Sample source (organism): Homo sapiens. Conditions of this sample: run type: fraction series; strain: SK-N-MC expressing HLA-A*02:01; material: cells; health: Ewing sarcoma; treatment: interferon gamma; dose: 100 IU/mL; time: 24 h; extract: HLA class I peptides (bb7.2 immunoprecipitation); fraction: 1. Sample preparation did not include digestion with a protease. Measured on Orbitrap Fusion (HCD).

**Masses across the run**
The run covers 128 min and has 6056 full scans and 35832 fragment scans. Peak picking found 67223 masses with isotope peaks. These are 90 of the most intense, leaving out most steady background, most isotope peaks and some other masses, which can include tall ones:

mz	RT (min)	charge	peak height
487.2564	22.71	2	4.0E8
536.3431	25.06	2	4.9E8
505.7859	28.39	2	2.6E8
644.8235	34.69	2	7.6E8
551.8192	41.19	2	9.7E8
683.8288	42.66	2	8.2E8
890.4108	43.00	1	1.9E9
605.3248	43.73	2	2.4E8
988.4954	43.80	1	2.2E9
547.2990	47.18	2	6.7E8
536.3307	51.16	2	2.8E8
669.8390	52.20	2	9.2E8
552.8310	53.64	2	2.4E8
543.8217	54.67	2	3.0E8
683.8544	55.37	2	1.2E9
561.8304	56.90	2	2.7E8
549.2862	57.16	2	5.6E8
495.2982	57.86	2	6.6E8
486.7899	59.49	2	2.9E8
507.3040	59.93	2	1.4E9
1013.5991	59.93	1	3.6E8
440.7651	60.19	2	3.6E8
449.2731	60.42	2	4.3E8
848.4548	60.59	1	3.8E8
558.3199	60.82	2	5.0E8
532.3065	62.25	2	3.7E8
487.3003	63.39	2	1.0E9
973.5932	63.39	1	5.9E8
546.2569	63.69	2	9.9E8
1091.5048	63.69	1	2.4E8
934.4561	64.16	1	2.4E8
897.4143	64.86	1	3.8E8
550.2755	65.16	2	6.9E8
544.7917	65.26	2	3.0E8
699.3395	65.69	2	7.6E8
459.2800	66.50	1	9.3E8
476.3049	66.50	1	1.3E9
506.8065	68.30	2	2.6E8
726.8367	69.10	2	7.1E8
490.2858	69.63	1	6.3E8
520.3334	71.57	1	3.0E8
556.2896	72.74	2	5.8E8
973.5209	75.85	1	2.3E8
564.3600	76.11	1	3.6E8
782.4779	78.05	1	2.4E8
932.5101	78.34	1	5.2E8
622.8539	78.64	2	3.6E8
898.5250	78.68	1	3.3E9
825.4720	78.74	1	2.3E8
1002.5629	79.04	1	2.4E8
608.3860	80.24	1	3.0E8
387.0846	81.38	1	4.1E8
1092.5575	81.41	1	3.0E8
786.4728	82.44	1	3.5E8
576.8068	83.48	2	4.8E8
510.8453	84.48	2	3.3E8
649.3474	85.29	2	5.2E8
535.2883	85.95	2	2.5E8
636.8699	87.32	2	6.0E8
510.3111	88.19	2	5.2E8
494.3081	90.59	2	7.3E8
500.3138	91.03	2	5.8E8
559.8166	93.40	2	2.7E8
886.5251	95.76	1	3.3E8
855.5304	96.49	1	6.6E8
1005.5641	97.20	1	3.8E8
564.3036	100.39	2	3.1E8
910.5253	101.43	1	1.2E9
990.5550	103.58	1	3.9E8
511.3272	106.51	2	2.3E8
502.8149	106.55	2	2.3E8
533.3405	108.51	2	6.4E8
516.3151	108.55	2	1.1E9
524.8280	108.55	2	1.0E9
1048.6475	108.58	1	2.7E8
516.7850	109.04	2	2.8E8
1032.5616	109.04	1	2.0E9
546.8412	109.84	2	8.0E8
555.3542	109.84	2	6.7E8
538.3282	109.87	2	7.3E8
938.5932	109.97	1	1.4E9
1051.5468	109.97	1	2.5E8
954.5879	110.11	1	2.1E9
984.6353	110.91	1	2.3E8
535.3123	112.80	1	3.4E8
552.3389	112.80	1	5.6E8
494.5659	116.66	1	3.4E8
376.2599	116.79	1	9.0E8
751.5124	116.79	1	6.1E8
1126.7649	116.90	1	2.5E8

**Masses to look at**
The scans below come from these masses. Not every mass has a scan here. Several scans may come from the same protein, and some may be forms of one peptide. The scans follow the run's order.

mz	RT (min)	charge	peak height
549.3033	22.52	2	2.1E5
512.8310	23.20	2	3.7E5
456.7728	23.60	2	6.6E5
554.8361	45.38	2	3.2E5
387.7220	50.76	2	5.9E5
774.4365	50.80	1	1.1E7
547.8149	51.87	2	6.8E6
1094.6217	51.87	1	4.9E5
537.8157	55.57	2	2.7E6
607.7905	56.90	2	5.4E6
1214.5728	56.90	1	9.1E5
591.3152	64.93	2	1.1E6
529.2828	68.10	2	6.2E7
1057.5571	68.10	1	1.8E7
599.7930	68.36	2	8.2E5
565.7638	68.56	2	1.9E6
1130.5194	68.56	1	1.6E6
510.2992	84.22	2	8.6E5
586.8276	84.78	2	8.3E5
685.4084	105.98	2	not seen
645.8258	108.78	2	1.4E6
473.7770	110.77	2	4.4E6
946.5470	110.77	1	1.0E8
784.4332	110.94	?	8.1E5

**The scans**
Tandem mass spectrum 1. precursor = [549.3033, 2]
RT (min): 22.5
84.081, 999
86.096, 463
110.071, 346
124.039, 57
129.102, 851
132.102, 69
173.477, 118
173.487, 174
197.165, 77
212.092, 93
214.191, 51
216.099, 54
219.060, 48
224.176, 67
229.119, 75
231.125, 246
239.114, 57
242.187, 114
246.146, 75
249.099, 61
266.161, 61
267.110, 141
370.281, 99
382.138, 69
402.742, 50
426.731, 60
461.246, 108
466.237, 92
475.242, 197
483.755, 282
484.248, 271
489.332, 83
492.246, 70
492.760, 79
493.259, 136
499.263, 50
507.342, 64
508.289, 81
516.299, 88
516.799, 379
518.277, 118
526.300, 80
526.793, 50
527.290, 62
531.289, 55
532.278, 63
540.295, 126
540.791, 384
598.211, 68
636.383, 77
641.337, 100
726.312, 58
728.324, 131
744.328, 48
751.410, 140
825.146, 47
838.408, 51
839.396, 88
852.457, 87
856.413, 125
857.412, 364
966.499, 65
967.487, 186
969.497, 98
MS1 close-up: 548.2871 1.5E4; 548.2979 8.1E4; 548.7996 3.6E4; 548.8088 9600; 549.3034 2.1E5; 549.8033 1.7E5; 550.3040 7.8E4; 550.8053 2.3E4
Fragment matches: {"132.102": "y1", "246.146": "y2", "728.324": "y6", "856.413": "y7", "969.497": "y8", "242.187": "b2", "370.281": "b3", "507.342": "b4", "636.383": "b5", "751.410": "b6", "852.457": "b7", "426.731": "b7(2+)", "966.499": "b8", "483.755": "b8(2+)", "229.119": "y2-NH3", "838.408": "y7-H2O", "839.396": "y7-NH3", "224.176": "b2-H2O", "489.332": "b4-H2O", "475.242": "b8-NH3(2+)", "214.191": "a2", "540.295": "precursor-H2O(2+)", "540.791": "precursor-NH3(2+)", "382.138": "internal HED", "508.289": "internal IKHE", "84.081": "immonium K-NH3", "86.096": "immonium L/I", "110.071": "immonium H"}
Peptide call: KIKHEDTNL
How sure: 50%
Competing matches: KLKHEDTNL (confidence 50%)
Leucine and isoleucine cannot be told apart here.
Source protein: S-arrestin (SAG, P10523) (or a close relative)

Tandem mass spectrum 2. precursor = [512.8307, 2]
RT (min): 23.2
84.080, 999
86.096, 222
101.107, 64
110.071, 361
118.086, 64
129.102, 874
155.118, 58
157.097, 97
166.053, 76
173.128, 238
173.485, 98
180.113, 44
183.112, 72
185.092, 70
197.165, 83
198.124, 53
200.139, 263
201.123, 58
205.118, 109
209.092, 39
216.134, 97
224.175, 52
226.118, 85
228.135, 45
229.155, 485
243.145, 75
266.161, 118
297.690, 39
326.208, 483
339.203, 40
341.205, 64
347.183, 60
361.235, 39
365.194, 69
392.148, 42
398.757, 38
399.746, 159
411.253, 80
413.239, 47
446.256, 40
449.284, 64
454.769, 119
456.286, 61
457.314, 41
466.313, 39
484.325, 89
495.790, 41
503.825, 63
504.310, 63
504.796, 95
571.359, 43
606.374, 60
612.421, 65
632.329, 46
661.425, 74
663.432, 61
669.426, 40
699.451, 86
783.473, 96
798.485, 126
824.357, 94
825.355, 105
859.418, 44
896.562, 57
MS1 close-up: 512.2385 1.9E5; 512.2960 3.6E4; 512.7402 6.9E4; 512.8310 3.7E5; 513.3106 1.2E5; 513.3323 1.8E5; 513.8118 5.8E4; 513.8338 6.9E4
Fragment matches: {"229.155": "y2", "326.208": "y3", "413.239": "y4", "669.426": "y6", "783.473": "y7", "896.562": "y8", "484.325": "b4", "612.421": "b5", "699.451": "b6", "398.757": "b7(2+)", "224.175": "b2-H2O", "339.203": "b3-NH3", "466.313": "b4-H2O", "101.107": "a1", "503.825": "precursor-H2O(2+)", "84.080": "immonium K-NH3", "86.096": "immonium L/I"}
Peptide call: KLNKKSPPL
How sure: 99%
Source protein: C-myc promoter-binding protein (DENND4A, Q7Z401)

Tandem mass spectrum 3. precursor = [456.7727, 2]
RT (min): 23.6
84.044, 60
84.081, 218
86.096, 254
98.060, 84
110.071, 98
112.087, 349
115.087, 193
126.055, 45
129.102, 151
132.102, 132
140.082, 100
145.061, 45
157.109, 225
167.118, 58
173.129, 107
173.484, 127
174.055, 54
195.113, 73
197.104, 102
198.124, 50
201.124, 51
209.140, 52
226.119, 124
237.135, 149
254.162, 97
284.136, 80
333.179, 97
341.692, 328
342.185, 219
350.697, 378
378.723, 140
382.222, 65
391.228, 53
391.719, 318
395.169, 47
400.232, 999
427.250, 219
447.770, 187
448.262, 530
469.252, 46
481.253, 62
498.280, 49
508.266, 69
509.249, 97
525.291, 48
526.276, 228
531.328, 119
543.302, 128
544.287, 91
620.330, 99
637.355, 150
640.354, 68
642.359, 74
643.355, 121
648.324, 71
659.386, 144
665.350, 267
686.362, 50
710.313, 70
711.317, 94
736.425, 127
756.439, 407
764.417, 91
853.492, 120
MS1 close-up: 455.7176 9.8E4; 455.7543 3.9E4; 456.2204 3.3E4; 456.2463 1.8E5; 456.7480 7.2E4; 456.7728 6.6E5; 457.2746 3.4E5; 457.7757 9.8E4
Fragment matches: {"132.102": "y1", "531.328": "y5", "659.386": "y6", "756.439": "y7", "378.723": "y7(2+)", "254.162": "b2", "382.222": "b3", "469.252": "b4", "526.276": "b5", "341.692": "b6(2+)", "391.228": "b7(2+)", "642.359": "y6-NH3", "237.135": "b2-NH3", "508.266": "b5-H2O", "509.249": "b5-NH3", "665.350": "b6-NH3", "333.179": "b6-NH3(2+)", "764.417": "b7-NH3", "498.280": "a5", "447.770": "precursor-H2O(2+)", "448.262": "precursor-NH3(2+)", "400.232": "internal SGRV", "84.044": "immonium Q-NH3", "86.096": "immonium L/I", "112.087": "immonium R-NH3"}
Peptide call: RPQSGRVL
How sure: 98%
Source protein: 5-hydroxymethyl-dUMP N-hydrolase (DNPH1, O43598)

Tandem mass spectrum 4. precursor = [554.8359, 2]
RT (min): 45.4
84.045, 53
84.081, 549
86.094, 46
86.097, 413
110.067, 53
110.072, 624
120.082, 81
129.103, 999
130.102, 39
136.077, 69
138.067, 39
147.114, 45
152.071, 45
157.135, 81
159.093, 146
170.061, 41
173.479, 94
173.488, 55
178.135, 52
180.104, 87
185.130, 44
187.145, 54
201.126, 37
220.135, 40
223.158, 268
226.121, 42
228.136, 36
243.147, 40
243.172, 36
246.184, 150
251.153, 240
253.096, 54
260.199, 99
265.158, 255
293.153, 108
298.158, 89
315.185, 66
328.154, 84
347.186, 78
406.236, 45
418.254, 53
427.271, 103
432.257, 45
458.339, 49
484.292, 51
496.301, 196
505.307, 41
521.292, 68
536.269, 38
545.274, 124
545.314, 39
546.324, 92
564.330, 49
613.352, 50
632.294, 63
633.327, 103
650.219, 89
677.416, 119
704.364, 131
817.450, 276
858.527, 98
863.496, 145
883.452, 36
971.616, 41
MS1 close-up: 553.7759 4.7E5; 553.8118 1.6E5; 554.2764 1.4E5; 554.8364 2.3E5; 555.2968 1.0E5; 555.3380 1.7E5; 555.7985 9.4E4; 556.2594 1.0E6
Fragment matches: {"246.184": "y2", "858.527": "y7", "971.616": "y8", "251.153": "b2", "564.330": "b5", "677.416": "b6", "863.496": "b7", "496.301": "b8(2+)", "347.186": "b3-H2O", "223.158": "a2", "546.324": "precursor-NH3(2+)", "427.271": "internal LNKA", "84.081": "immonium K-NH3", "86.097": "immonium L/I", "110.072": "immonium H", "159.093": "immonium W"}
Peptide call: HLNKALWKV
How sure: 99%
Source protein: Mitotic checkpoint serine/threonine-protein kinase BUB1 beta (BUB1B, O60566)

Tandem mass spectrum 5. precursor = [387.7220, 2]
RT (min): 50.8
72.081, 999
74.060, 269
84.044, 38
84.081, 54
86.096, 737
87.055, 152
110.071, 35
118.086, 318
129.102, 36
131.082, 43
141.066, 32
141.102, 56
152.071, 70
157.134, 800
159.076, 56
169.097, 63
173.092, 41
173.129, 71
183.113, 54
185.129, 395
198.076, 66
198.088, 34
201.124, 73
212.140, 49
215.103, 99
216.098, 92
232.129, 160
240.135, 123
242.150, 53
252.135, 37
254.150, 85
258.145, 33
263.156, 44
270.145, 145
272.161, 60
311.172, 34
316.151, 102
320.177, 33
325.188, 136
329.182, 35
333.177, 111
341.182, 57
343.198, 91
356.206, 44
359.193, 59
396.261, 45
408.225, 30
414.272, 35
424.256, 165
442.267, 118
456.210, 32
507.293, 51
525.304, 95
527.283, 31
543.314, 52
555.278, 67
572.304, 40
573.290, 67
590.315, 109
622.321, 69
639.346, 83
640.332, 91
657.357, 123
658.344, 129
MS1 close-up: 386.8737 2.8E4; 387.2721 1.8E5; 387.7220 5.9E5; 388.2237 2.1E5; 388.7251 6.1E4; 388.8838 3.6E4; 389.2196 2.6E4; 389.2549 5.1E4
Fragment matches: {"118.086": "y1", "232.129": "y2", "333.177": "y3", "590.315": "y6", "185.129": "b2", "242.150": "b3", "343.198": "b4", "442.267": "b5", "543.314": "b6", "657.357": "b7", "215.103": "y2-NH3", "316.151": "y3-NH3", "572.304": "y6-H2O", "573.290": "y6-NH3", "325.188": "b4-H2O", "424.256": "b5-H2O", "525.304": "b6-H2O", "639.346": "b7-H2O", "640.332": "b7-NH3", "157.134": "a2", "414.272": "a5", "131.082": "internal GT-CO", "141.066": "internal GT-H2O", "159.076": "internal GT", "173.129": "internal TV-CO", "183.113": "internal TV-H2O", "198.088": "internal TN-H2O", "201.124": "internal TV", "216.098": "internal TN", "240.135": "internal GTV-H2O", "254.150": "internal LGT-H2O", "258.145": "internal GTV", "272.161": "internal LGT", "359.193": "internal GTVT", "72.081": "immonium V", "74.060": "immonium T", "86.096": "immonium L/I", "87.055": "immonium N"}
Peptide call: ALGTVTNV
How sure: 90%
Source protein: Activating signal cointegrator 1 complex subunit 3 (ASCC3, Q8N3C0)

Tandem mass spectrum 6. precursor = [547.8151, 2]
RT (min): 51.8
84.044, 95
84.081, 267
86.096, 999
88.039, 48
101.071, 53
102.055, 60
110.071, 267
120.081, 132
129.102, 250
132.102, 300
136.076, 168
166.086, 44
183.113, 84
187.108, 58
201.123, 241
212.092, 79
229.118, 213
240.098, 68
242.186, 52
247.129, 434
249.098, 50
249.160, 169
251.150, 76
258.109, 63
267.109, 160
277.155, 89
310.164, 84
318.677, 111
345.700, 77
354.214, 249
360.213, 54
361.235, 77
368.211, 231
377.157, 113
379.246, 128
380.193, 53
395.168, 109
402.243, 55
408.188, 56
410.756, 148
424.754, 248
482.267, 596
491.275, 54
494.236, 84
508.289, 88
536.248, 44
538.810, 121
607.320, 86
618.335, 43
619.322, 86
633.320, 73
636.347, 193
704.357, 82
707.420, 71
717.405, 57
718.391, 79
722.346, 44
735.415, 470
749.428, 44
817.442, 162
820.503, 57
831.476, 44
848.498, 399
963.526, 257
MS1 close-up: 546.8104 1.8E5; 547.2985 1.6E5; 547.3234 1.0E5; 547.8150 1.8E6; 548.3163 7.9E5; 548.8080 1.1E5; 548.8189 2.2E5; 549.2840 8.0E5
Fragment matches: {"132.102": "y1", "247.129": "y2", "360.213": "y3", "242.186": "b2", "379.246": "b3", "508.289": "b4", "636.347": "b5", "318.677": "b5(2+)", "735.415": "b6", "368.211": "b6(2+)", "848.498": "b7", "424.754": "b7(2+)", "963.526": "b8", "482.267": "b8(2+)", "229.118": "y2-H2O", "361.235": "b3-H2O", "618.335": "b5-H2O", "619.322": "b5-NH3", "310.164": "b5-NH3(2+)", "717.405": "b6-H2O", "718.391": "b6-NH3", "831.476": "b7-NH3", "707.420": "a6", "820.503": "a7", "538.810": "precursor-H2O(2+)", "240.098": "internal EQ-H2O", "249.098": "internal HE-H2O", "251.150": "internal LH", "258.109": "internal EQ", "267.109": "internal HE", "377.157": "internal HEQ-H2O", "380.193": "internal LHE", "395.168": "internal HEQ", "494.236": "internal HEQV", "84.044": "immonium E-H2O", "84.081": "immonium K-NH3", "86.096": "immonium L/I", "88.039": "immonium D", "101.071": "immonium Q", "102.055": "immonium E", "110.071": "immonium H"}
Peptide call: KLHEQVLDL
How sure: 99%
Source protein: Activating signal cointegrator 1 complex subunit 3 (ASCC3, Q8N3C0)

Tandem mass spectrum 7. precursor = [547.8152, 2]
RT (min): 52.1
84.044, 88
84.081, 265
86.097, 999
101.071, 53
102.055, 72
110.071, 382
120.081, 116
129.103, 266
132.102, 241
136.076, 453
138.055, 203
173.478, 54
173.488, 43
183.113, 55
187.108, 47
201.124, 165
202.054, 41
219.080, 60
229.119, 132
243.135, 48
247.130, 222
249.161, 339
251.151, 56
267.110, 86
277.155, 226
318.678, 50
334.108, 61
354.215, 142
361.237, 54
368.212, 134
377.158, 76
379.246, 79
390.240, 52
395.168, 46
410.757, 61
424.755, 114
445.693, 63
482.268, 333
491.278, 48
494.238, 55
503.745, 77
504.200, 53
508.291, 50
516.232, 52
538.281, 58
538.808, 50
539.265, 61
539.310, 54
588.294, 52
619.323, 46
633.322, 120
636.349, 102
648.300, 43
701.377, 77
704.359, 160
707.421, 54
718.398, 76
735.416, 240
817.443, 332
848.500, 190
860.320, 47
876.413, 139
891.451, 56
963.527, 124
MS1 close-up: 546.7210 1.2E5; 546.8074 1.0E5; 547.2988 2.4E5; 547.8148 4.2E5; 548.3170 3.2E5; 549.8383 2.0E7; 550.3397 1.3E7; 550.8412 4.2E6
Same precursor as scan 6 and at about the same time. Recurring here: that scan's b6, b6(2+), b7, b7(2+), b8, b8(2+), y1 and y2.
Fragment matches: {"132.102": "y1", "247.130": "y2", "379.246": "b3", "508.291": "b4", "636.349": "b5", "318.678": "b5(2+)", "735.416": "b6", "368.212": "b6(2+)", "848.500": "b7", "424.755": "b7(2+)", "963.527": "b8", "482.268": "b8(2+)", "229.119": "y2-H2O", "361.237": "b3-H2O", "619.323": "b5-NH3", "718.398": "b6-NH3", "707.421": "a6", "538.808": "precursor-H2O(2+)", "251.151": "internal LH", "267.110": "internal HE", "377.158": "internal HEQ-H2O", "395.168": "internal HEQ", "494.238": "internal HEQV", "84.044": "immonium E-H2O", "84.081": "immonium K-NH3", "86.097": "immonium L/I", "101.071": "immonium Q", "102.055": "immonium E", "110.071": "immonium H", "539.310": "precursor-H2O(2+) M+1"}
Peptide call: KLHEQVLDL
How sure: 99%
Source protein: Activating signal cointegrator 1 complex subunit 3 (ASCC3, Q8N3C0)

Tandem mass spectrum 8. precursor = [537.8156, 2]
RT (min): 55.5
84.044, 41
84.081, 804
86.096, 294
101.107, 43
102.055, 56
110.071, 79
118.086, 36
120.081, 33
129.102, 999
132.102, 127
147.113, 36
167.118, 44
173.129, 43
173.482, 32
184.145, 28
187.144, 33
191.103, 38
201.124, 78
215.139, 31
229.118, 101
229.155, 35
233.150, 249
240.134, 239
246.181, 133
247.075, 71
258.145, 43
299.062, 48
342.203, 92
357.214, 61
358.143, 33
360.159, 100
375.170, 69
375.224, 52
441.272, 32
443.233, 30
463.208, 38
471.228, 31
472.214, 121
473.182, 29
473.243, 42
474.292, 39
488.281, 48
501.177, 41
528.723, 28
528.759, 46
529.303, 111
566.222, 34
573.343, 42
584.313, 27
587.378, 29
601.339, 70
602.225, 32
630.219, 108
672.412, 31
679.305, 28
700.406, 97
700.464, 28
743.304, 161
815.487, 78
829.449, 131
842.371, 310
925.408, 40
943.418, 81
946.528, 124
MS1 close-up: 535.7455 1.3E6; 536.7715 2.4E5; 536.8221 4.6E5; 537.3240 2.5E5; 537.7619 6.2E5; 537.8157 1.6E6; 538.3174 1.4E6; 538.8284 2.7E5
Fragment matches: {"118.086": "y1", "246.181": "y2", "375.224": "y3", "474.292": "y4", "587.378": "y5", "700.464": "y6", "815.487": "y7", "946.528": "y8", "375.170": "b3", "601.339": "b5", "700.406": "b6", "829.449": "b7", "229.155": "y2-NH3", "357.214": "y3-H2O", "358.143": "b3-NH3", "471.228": "b4-NH3", "584.313": "b5-NH3", "101.107": "a1", "573.343": "a5", "672.412": "a6", "529.303": "precursor-NH3(2+)", "342.203": "internal DLL", "360.159": "internal MDL", "441.272": "internal DLLV", "473.243": "internal MDLL", "84.044": "immonium E-H2O", "84.081": "immonium K-NH3", "86.096": "immonium L/I", "102.055": "immonium E"}
Peptide call: KMDLLVEKV
How sure: 99%
Source protein: Guanine nucleotide-binding protein subunit alpha-12 (GNA12, Q03113)

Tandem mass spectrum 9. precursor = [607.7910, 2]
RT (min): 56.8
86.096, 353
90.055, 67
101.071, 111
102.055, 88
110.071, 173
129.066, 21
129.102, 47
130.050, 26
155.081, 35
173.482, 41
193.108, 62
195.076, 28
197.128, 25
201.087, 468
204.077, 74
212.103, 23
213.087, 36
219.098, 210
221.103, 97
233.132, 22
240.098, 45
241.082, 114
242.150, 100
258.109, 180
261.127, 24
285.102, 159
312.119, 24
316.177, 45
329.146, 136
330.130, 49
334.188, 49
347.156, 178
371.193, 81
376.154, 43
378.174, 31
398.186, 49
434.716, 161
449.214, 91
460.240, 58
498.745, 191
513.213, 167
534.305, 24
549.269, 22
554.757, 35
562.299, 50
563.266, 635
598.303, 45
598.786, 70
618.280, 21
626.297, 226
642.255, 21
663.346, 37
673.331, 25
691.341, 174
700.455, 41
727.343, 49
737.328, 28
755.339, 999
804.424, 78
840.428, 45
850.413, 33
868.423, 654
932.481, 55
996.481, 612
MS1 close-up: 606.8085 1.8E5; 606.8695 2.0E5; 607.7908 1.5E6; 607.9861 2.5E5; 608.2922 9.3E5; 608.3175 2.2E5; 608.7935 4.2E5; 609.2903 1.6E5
Fragment matches: {"90.055": "y1", "219.098": "y2", "347.156": "y3", "460.240": "y4", "285.102": "b2", "398.186": "b3", "513.213": "b4", "626.297": "b5", "755.339": "b6", "378.174": "b6(2+)", "868.423": "b7", "434.716": "b7(2+)", "996.481": "b8", "498.745": "b8(2+)", "563.266": "b9(2+)", "201.087": "y2-H2O", "329.146": "y3-H2O", "330.130": "y3-NH3", "221.103": "b2-CH4SO", "334.188": "b3-CH4SO", "449.214": "b4-CH4SO", "562.299": "b5-CH4SO", "691.341": "b6-CH4SO", "737.328": "b6-H2O", "804.424": "b7-CH4SO", "850.413": "b7-H2O", "932.481": "b8-CH4SO", "554.757": "b9-NH3(2+)", "598.303": "a5", "727.343": "a6", "840.428": "a7", "598.786": "precursor-H2O(2+)", "233.132": "internal M[Oxidation]I-CO", "240.098": "internal QE-H2O", "242.150": "internal IQ", "258.109": "internal QE", "261.127": "internal M[Oxidation]I", "371.193": "internal EIQ", "376.154": "internal M[Oxidation]ID", "86.096": "immonium L/I", "101.071": "immonium Q", "102.055": "immonium E", "110.071": "immonium H"}
Peptide call: HM[Oxidation]IDLEIQEA
How sure: 99%
Source protein: C-myc promoter-binding protein (DENND4A, Q7Z401)

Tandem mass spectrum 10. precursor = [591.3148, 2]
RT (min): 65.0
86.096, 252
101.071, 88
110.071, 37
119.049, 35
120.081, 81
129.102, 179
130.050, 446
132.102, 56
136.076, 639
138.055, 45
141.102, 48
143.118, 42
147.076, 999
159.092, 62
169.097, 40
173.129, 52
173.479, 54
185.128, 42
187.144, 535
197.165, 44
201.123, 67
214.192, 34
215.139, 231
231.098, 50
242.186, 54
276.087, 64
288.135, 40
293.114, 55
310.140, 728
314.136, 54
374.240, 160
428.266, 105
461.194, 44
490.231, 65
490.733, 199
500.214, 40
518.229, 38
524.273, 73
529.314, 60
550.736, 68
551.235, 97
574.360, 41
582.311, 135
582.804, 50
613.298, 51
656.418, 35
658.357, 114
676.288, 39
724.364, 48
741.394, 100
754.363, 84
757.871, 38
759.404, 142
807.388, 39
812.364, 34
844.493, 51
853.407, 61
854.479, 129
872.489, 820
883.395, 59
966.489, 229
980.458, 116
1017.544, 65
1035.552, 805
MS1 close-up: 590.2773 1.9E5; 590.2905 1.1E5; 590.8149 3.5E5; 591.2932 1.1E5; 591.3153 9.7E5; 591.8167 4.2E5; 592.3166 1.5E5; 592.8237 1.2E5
Fragment matches: {"147.076": "y1", "310.140": "y2", "524.273": "y4", "754.363": "y6", "242.186": "b2", "428.266": "b3", "529.314": "b4", "658.357": "b5", "759.404": "b6", "872.489": "b7", "1035.552": "b8", "130.050": "y1-NH3", "293.114": "y2-NH3", "741.394": "b6-H2O", "854.479": "b7-H2O", "1017.544": "b8-H2O", "214.192": "a2", "844.493": "a7", "582.311": "precursor-H2O(2+)", "582.804": "precursor-NH3(2+)", "187.144": "internal TI-CO", "215.139": "internal TI", "231.098": "internal TE", "288.135": "internal WT", "86.096": "immonium L/I", "101.071": "immonium Q", "136.076": "immonium Y", "159.092": "immonium W"}
Peptide call: KLWTETIYQ
How sure: 99%
Source protein: SEC14-like protein 1 (SEC14L1, Q92503)

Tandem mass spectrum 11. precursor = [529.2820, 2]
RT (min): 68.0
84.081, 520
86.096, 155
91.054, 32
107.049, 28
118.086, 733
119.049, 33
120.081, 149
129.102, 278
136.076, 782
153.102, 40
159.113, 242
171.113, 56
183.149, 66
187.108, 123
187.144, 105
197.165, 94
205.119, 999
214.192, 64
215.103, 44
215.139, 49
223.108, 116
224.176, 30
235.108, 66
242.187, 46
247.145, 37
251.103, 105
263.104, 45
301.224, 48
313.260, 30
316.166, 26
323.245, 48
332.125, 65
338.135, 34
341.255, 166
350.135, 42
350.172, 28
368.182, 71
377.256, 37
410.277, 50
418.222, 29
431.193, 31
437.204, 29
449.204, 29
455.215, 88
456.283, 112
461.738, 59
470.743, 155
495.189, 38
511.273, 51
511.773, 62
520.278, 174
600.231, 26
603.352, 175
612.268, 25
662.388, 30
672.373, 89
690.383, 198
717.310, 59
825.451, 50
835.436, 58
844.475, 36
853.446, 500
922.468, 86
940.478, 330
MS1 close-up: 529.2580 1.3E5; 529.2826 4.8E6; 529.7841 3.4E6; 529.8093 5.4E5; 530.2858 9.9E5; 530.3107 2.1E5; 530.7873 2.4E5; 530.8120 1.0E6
Fragment matches: {"118.086": "y1", "205.119": "y2", "368.182": "y3", "455.215": "y4", "717.310": "y6", "242.187": "b2", "341.255": "b3", "456.283": "b4", "603.352": "b5", "690.383": "b6", "853.446": "b7", "940.478": "b8", "470.743": "b8(2+)", "187.108": "y2-H2O", "350.172": "y3-H2O", "437.204": "y4-H2O", "224.176": "b2-H2O", "323.245": "b3-H2O", "672.373": "b6-H2O", "835.436": "b7-H2O", "418.222": "b7-H2O(2+)", "922.468": "b8-H2O", "461.738": "b8-H2O(2+)", "214.192": "a2", "313.260": "a3", "662.388": "a6", "825.451": "a7", "520.278": "precursor-H2O(2+)", "215.103": "internal VD", "223.108": "internal SY-CO", "235.108": "internal FS", "251.103": "internal SY", "263.104": "internal DF", "332.125": "internal DFS-H2O", "338.135": "internal SYS", "350.135": "internal DFS", "449.204": "internal VDFS", "84.081": "immonium K-NH3", "86.096": "immonium L/I", "120.081": "immonium F", "136.076": "immonium Y"}
Peptide call: KIVDFSYSV
How sure: 99%
Source protein: Mitotic checkpoint serine/threonine-protein kinase BUB1 beta (BUB1B, O60566)

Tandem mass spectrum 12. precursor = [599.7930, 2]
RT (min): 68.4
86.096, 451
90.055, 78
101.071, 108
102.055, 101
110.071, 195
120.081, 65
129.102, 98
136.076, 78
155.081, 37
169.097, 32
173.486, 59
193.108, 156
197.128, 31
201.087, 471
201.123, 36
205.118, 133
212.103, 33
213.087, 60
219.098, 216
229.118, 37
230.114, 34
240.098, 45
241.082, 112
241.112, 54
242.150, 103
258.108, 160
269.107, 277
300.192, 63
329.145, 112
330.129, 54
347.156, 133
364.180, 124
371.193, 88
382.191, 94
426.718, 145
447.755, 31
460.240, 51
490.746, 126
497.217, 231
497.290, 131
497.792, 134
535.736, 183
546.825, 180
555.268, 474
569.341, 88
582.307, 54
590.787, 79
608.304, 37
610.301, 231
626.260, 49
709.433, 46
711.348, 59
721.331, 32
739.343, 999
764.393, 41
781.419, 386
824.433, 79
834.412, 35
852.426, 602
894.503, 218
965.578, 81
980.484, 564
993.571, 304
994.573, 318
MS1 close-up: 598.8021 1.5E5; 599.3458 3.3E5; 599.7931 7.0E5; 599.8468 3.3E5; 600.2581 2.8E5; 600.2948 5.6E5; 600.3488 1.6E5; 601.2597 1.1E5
Against scan 9, this peptide measures about 16.00 Da lighter. The peaks in common include that scan's y1, y2, y3 and y4. Moved by the same mass: that scan's b2 to 269.107, b3 to 382.191, b4 to 497.217, b5 to 610.301, b6 to 739.343.
Fragment matches: {"90.055": "y1", "219.098": "y2", "347.156": "y3", "460.240": "y4", "269.107": "b2", "382.191": "b3", "497.217": "b4", "610.301": "b5", "739.343": "b6", "852.426": "b7", "426.718": "b7(2+)", "980.484": "b8", "490.746": "b8(2+)", "555.268": "b9(2+)", "201.087": "y2-H2O", "329.145": "y3-H2O", "330.129": "y3-NH3", "364.180": "b3-H2O", "721.331": "b6-H2O", "834.412": "b7-H2O", "241.112": "a2", "582.307": "a5", "711.348": "a6", "824.433": "a7", "590.787": "precursor-H2O(2+)", "201.123": "internal ID-CO", "229.118": "internal ID", "230.114": "internal QE-CO", "240.098": "internal QE-H2O", "242.150": "internal IQ", "258.108": "internal QE", "371.193": "internal EIQ", "86.096": "immonium L/I", "101.071": "immonium Q", "102.055": "immonium E", "110.071": "immonium H"}
Peptide call: HMIDLEIQEA
How sure: 99%
Source protein: C-myc promoter-binding protein (DENND4A, Q7Z401)

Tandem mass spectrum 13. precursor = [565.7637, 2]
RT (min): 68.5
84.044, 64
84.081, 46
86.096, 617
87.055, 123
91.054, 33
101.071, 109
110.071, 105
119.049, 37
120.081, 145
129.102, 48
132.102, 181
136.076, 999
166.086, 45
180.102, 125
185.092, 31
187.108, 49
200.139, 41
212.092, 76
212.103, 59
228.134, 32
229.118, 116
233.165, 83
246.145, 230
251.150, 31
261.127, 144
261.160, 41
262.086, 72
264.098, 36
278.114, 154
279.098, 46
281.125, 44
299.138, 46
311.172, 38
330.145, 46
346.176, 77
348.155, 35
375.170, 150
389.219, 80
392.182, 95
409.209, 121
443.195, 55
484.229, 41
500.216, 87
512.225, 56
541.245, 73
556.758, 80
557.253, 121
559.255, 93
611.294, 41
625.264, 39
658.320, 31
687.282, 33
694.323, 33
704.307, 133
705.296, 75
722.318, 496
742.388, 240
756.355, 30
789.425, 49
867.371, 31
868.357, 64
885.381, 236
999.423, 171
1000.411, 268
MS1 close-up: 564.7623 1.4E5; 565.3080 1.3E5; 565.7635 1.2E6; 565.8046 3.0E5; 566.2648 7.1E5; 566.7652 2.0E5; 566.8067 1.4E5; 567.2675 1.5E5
Fragment matches: {"132.102": "y1", "246.145": "y2", "409.209": "y3", "756.355": "y6", "261.127": "b2", "375.170": "b3", "559.255": "b5", "722.318": "b6", "885.381": "b7", "999.423": "b8", "228.134": "y2-H2O", "229.118": "y2-NH3", "392.182": "y3-NH3", "1000.411": "y8-NH3", "311.172": "b3-CH4SO", "541.245": "b5-H2O", "658.320": "b6-CH4SO", "704.307": "b6-H2O", "705.296": "b6-NH3", "867.371": "b7-H2O", "868.357": "b7-NH3", "694.323": "a6", "556.758": "precursor-H2O(2+)", "557.253": "precursor-NH3(2+)", "185.092": "internal PS", "212.103": "internal NP", "262.086": "internal M[Oxidation]N", "278.114": "internal YN", "281.125": "internal NPS-H2O", "299.138": "internal NPS", "330.145": "internal PSY-H2O", "348.155": "internal PSY", "625.264": "internal PSYYN", "86.096": "immonium L/I", "87.055": "immonium N", "136.076": "immonium Y"}
Peptide call: IM[Oxidation]NPSYYNL
How sure: 99%
Source protein: Activating signal cointegrator 1 complex subunit 3 (ASCC3, Q8N3C0)

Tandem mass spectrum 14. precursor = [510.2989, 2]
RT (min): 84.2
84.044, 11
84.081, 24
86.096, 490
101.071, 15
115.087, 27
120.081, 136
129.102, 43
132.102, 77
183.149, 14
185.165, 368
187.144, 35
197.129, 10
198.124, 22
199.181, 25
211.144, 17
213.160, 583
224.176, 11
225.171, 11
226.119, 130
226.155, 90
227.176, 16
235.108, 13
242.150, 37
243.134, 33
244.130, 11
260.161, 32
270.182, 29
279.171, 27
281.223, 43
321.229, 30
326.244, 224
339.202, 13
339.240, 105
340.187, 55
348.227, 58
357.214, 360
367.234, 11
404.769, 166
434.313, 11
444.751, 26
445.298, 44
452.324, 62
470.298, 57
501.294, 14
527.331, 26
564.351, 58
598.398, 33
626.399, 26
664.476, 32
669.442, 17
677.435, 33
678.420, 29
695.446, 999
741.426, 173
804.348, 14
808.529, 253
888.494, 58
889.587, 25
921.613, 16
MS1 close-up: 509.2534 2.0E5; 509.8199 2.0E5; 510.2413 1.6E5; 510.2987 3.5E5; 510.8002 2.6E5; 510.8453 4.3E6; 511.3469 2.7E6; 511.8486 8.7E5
Fragment matches: {"132.102": "y1", "279.171": "y2", "527.331": "b5", "626.399": "b6", "741.426": "b7", "888.494": "b8", "444.751": "b8(2+)", "501.294": "precursor-H2O(2+)", "86.096": "immonium L/I", "120.081": "immonium F"}
Peptide call: RILGSVDFL
How sure: 95%
Source protein: Intermembrane lipid transfer protein VPS13D (VPS13D, Q5THJ4)
Probably mixed in: VLIPKLPQL/2 at m/z 510.85, with b2 213.160, y2 260.161, b3 326.244, y3 357.214, y4 470.298, b6 664.476, y6 695.446, y7 808.529, b8 889.587, y8 921.613

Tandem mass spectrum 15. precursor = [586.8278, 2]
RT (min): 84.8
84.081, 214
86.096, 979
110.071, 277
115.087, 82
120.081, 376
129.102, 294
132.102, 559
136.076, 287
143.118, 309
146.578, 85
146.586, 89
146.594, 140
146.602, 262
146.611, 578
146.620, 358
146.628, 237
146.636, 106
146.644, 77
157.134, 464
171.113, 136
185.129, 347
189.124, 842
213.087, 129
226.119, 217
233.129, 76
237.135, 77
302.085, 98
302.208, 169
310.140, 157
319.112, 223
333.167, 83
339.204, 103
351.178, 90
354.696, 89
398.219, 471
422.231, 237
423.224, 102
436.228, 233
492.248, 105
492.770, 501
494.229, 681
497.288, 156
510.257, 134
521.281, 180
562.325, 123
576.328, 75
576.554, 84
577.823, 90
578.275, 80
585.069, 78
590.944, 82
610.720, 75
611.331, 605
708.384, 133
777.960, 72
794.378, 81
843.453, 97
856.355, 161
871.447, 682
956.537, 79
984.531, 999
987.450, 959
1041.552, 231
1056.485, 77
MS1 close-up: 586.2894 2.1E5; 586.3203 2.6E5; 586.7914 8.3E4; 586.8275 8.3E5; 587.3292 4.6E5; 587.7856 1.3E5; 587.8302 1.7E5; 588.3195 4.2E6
Fragment matches: {"132.102": "y1", "189.124": "y2", "302.208": "y3", "562.325": "y5", "398.219": "b3", "497.288": "b4", "611.331": "b5", "708.384": "b6", "354.696": "b6(2+)", "871.447": "b7", "436.228": "b7(2+)", "984.531": "b8", "492.770": "b8(2+)", "1041.552": "b9", "521.281": "b9(2+)", "171.113": "y2-H2O", "843.453": "a7", "956.537": "a8", "577.823": "precursor-H2O(2+)", "237.135": "internal HV", "351.178": "internal HVN", "86.096": "immonium L/I", "110.071": "immonium H", "120.081": "immonium F", "136.076": "immonium Y"}
Peptide call: FLHVNPYIGL
How sure: 99%
Source protein: Activating signal cointegrator 1 complex subunit 3 (ASCC3, Q8N3C0)

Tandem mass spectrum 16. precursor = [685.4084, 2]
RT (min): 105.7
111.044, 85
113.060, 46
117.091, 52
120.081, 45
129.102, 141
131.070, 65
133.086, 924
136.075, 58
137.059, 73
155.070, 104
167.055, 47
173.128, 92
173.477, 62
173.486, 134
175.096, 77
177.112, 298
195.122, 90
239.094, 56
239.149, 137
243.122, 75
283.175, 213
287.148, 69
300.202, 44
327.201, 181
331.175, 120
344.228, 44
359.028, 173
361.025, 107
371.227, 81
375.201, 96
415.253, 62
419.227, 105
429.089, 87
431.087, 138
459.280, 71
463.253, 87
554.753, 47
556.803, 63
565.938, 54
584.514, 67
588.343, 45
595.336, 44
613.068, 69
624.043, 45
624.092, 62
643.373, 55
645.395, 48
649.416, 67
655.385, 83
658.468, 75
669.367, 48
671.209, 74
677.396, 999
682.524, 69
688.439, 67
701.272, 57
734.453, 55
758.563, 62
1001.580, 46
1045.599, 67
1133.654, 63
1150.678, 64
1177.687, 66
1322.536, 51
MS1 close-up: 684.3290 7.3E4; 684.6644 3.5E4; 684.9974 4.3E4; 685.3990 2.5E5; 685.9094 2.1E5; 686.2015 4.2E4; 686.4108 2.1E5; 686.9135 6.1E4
Fragment matches: nothing assigned
Peptide call: no peptide assigned

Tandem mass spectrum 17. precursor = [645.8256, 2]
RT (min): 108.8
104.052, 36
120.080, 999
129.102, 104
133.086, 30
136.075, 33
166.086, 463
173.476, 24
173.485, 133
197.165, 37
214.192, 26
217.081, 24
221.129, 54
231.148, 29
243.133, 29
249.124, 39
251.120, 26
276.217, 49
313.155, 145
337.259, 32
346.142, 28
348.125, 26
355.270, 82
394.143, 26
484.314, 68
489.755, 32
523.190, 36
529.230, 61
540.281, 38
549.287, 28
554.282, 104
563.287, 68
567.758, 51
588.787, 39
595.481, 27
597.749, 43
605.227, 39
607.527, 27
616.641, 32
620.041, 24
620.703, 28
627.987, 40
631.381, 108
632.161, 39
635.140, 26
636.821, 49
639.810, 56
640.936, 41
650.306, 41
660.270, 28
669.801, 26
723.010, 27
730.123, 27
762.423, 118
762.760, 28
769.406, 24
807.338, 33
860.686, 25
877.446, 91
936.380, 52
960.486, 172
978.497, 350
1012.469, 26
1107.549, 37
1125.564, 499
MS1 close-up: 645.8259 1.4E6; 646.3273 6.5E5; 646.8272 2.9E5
Fragment matches: {"166.086": "y1", "313.155": "y2", "529.230": "y4", "660.270": "y5", "807.338": "y6", "936.380": "y7", "355.270": "b3", "484.314": "b4", "631.381": "b5", "762.423": "b6", "877.446": "b7", "978.497": "b8", "489.755": "b8(2+)", "1125.564": "b9", "563.287": "b9(2+)", "337.259": "b3-H2O", "960.486": "b8-H2O", "1107.549": "b9-H2O", "554.282": "b9-H2O(2+)", "214.192": "a2", "636.821": "precursor-H2O(2+)", "217.081": "internal DT", "221.129": "internal TF-CO", "243.133": "internal IE", "249.124": "internal TF", "348.125": "internal MDT", "394.143": "internal FMD", "104.052": "immonium M", "120.080": "immonium F"}
Peptide call: KLIEFMDTFF
How sure: 99%
Source protein: Very long chain fatty acid elongase 5 (ELOVL5, Q9NYP7)

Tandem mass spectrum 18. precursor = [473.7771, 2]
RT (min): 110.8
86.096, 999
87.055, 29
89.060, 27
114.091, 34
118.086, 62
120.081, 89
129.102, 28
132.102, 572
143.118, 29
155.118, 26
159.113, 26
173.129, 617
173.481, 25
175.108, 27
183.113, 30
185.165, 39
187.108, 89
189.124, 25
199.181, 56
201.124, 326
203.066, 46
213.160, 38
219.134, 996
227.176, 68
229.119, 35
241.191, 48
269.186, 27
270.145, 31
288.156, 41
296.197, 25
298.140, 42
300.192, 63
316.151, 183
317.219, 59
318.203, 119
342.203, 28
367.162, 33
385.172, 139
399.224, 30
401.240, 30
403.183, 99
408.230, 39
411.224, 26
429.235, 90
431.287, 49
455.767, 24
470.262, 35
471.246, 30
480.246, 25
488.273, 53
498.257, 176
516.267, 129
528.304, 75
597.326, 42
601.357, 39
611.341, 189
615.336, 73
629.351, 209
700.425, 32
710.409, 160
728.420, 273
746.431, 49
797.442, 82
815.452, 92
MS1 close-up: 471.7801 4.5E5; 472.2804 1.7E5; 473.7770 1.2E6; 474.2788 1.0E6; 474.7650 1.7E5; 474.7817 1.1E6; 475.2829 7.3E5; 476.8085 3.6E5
Fragment matches: {"132.102": "y1", "219.134": "y2", "318.203": "y3", "431.287": "y4", "746.431": "y7", "201.124": "b2", "288.156": "b3", "403.183": "b4", "516.267": "b5", "629.351": "b6", "728.420": "b7", "815.452": "b8", "114.091": "y1-H2O", "300.192": "y3-H2O", "183.113": "b2-H2O", "270.145": "b3-H2O", "385.172": "b4-H2O", "498.257": "b5-H2O", "611.341": "b6-H2O", "710.409": "b7-H2O", "797.442": "b8-H2O", "173.129": "a2", "488.273": "a5", "601.357": "a6", "700.425": "a7", "159.113": "internal VS-CO", "185.165": "internal LV-CO", "187.108": "internal VS", "199.181": "internal LL-CO", "203.066": "internal SD", "213.160": "internal LV", "227.176": "internal LL", "229.119": "internal DL", "298.140": "internal LSD-H2O", "316.151": "internal LSD", "342.203": "internal DLL", "429.235": "internal LSDL", "86.096": "immonium L/I"}
Peptide call: SLSDLLVSL
How sure: 95%
Source protein: Opsin-3 (OPN3, Q9H1Y3)

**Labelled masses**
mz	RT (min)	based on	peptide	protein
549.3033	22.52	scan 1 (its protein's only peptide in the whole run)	KIKHEDTNL (I or L uncertain)	SAG (or a close relative) (rests on one peptide)
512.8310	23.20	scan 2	KLNKKSPPL	DENND4A
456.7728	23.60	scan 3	RPQSGRVL	DNPH1
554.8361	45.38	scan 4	HLNKALWKV	BUB1B
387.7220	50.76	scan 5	ALGTVTNV	ASCC3
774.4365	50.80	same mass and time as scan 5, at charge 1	ALGTVTNV	ASCC3
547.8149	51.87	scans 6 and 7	KLHEQVLDL	ASCC3
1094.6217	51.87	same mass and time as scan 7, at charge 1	KLHEQVLDL	ASCC3
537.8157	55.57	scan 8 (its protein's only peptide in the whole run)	KMDLLVEKV	GNA12 (rests on one peptide)
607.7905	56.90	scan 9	HM[Oxidation]IDLEIQEA	DENND4A
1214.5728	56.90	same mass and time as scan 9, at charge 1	HM[Oxidation]IDLEIQEA	DENND4A
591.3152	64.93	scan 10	KLWTETIYQ	SEC14L1
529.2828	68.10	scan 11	KIVDFSYSV	BUB1B
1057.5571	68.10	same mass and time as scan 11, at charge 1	KIVDFSYSV	BUB1B
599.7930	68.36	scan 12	HMIDLEIQEA	DENND4A
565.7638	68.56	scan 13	IM[Oxidation]NPSYYNL	ASCC3
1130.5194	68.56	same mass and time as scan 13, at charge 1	IM[Oxidation]NPSYYNL	ASCC3
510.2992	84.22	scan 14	RILGSVDFL	VPS13D
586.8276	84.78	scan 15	FLHVNPYIGL	ASCC3
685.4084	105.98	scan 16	not assigned	-
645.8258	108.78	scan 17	KLIEFMDTFF	ELOVL5
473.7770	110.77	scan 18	SLSDLLVSL	OPN3
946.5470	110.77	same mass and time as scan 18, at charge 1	SLSDLLVSL	OPN3
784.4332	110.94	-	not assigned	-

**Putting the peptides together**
- Scans 2, 9 and 12: 2 peptides of C-myc promoter-binding protein (DENND4A, Q7Z401). These scans cover residues 556-565 and 1235-1243 of its 1863 residues.
- Scans 4 and 11: 2 peptides of Mitotic checkpoint serine/threonine-protein kinase BUB1 beta (BUB1B, O60566). These scans cover residues 908-916 and 1030-1038 of its 1050 residues.
- Scans 5, 6, 7, 13 and 15: 4 peptides of Activating signal cointegrator 1 complex subunit 3 (ASCC3, Q8N3C0). These scans cover residues 35-43, 660-669, 903-910 and 1764-1772 of its 2202 residues.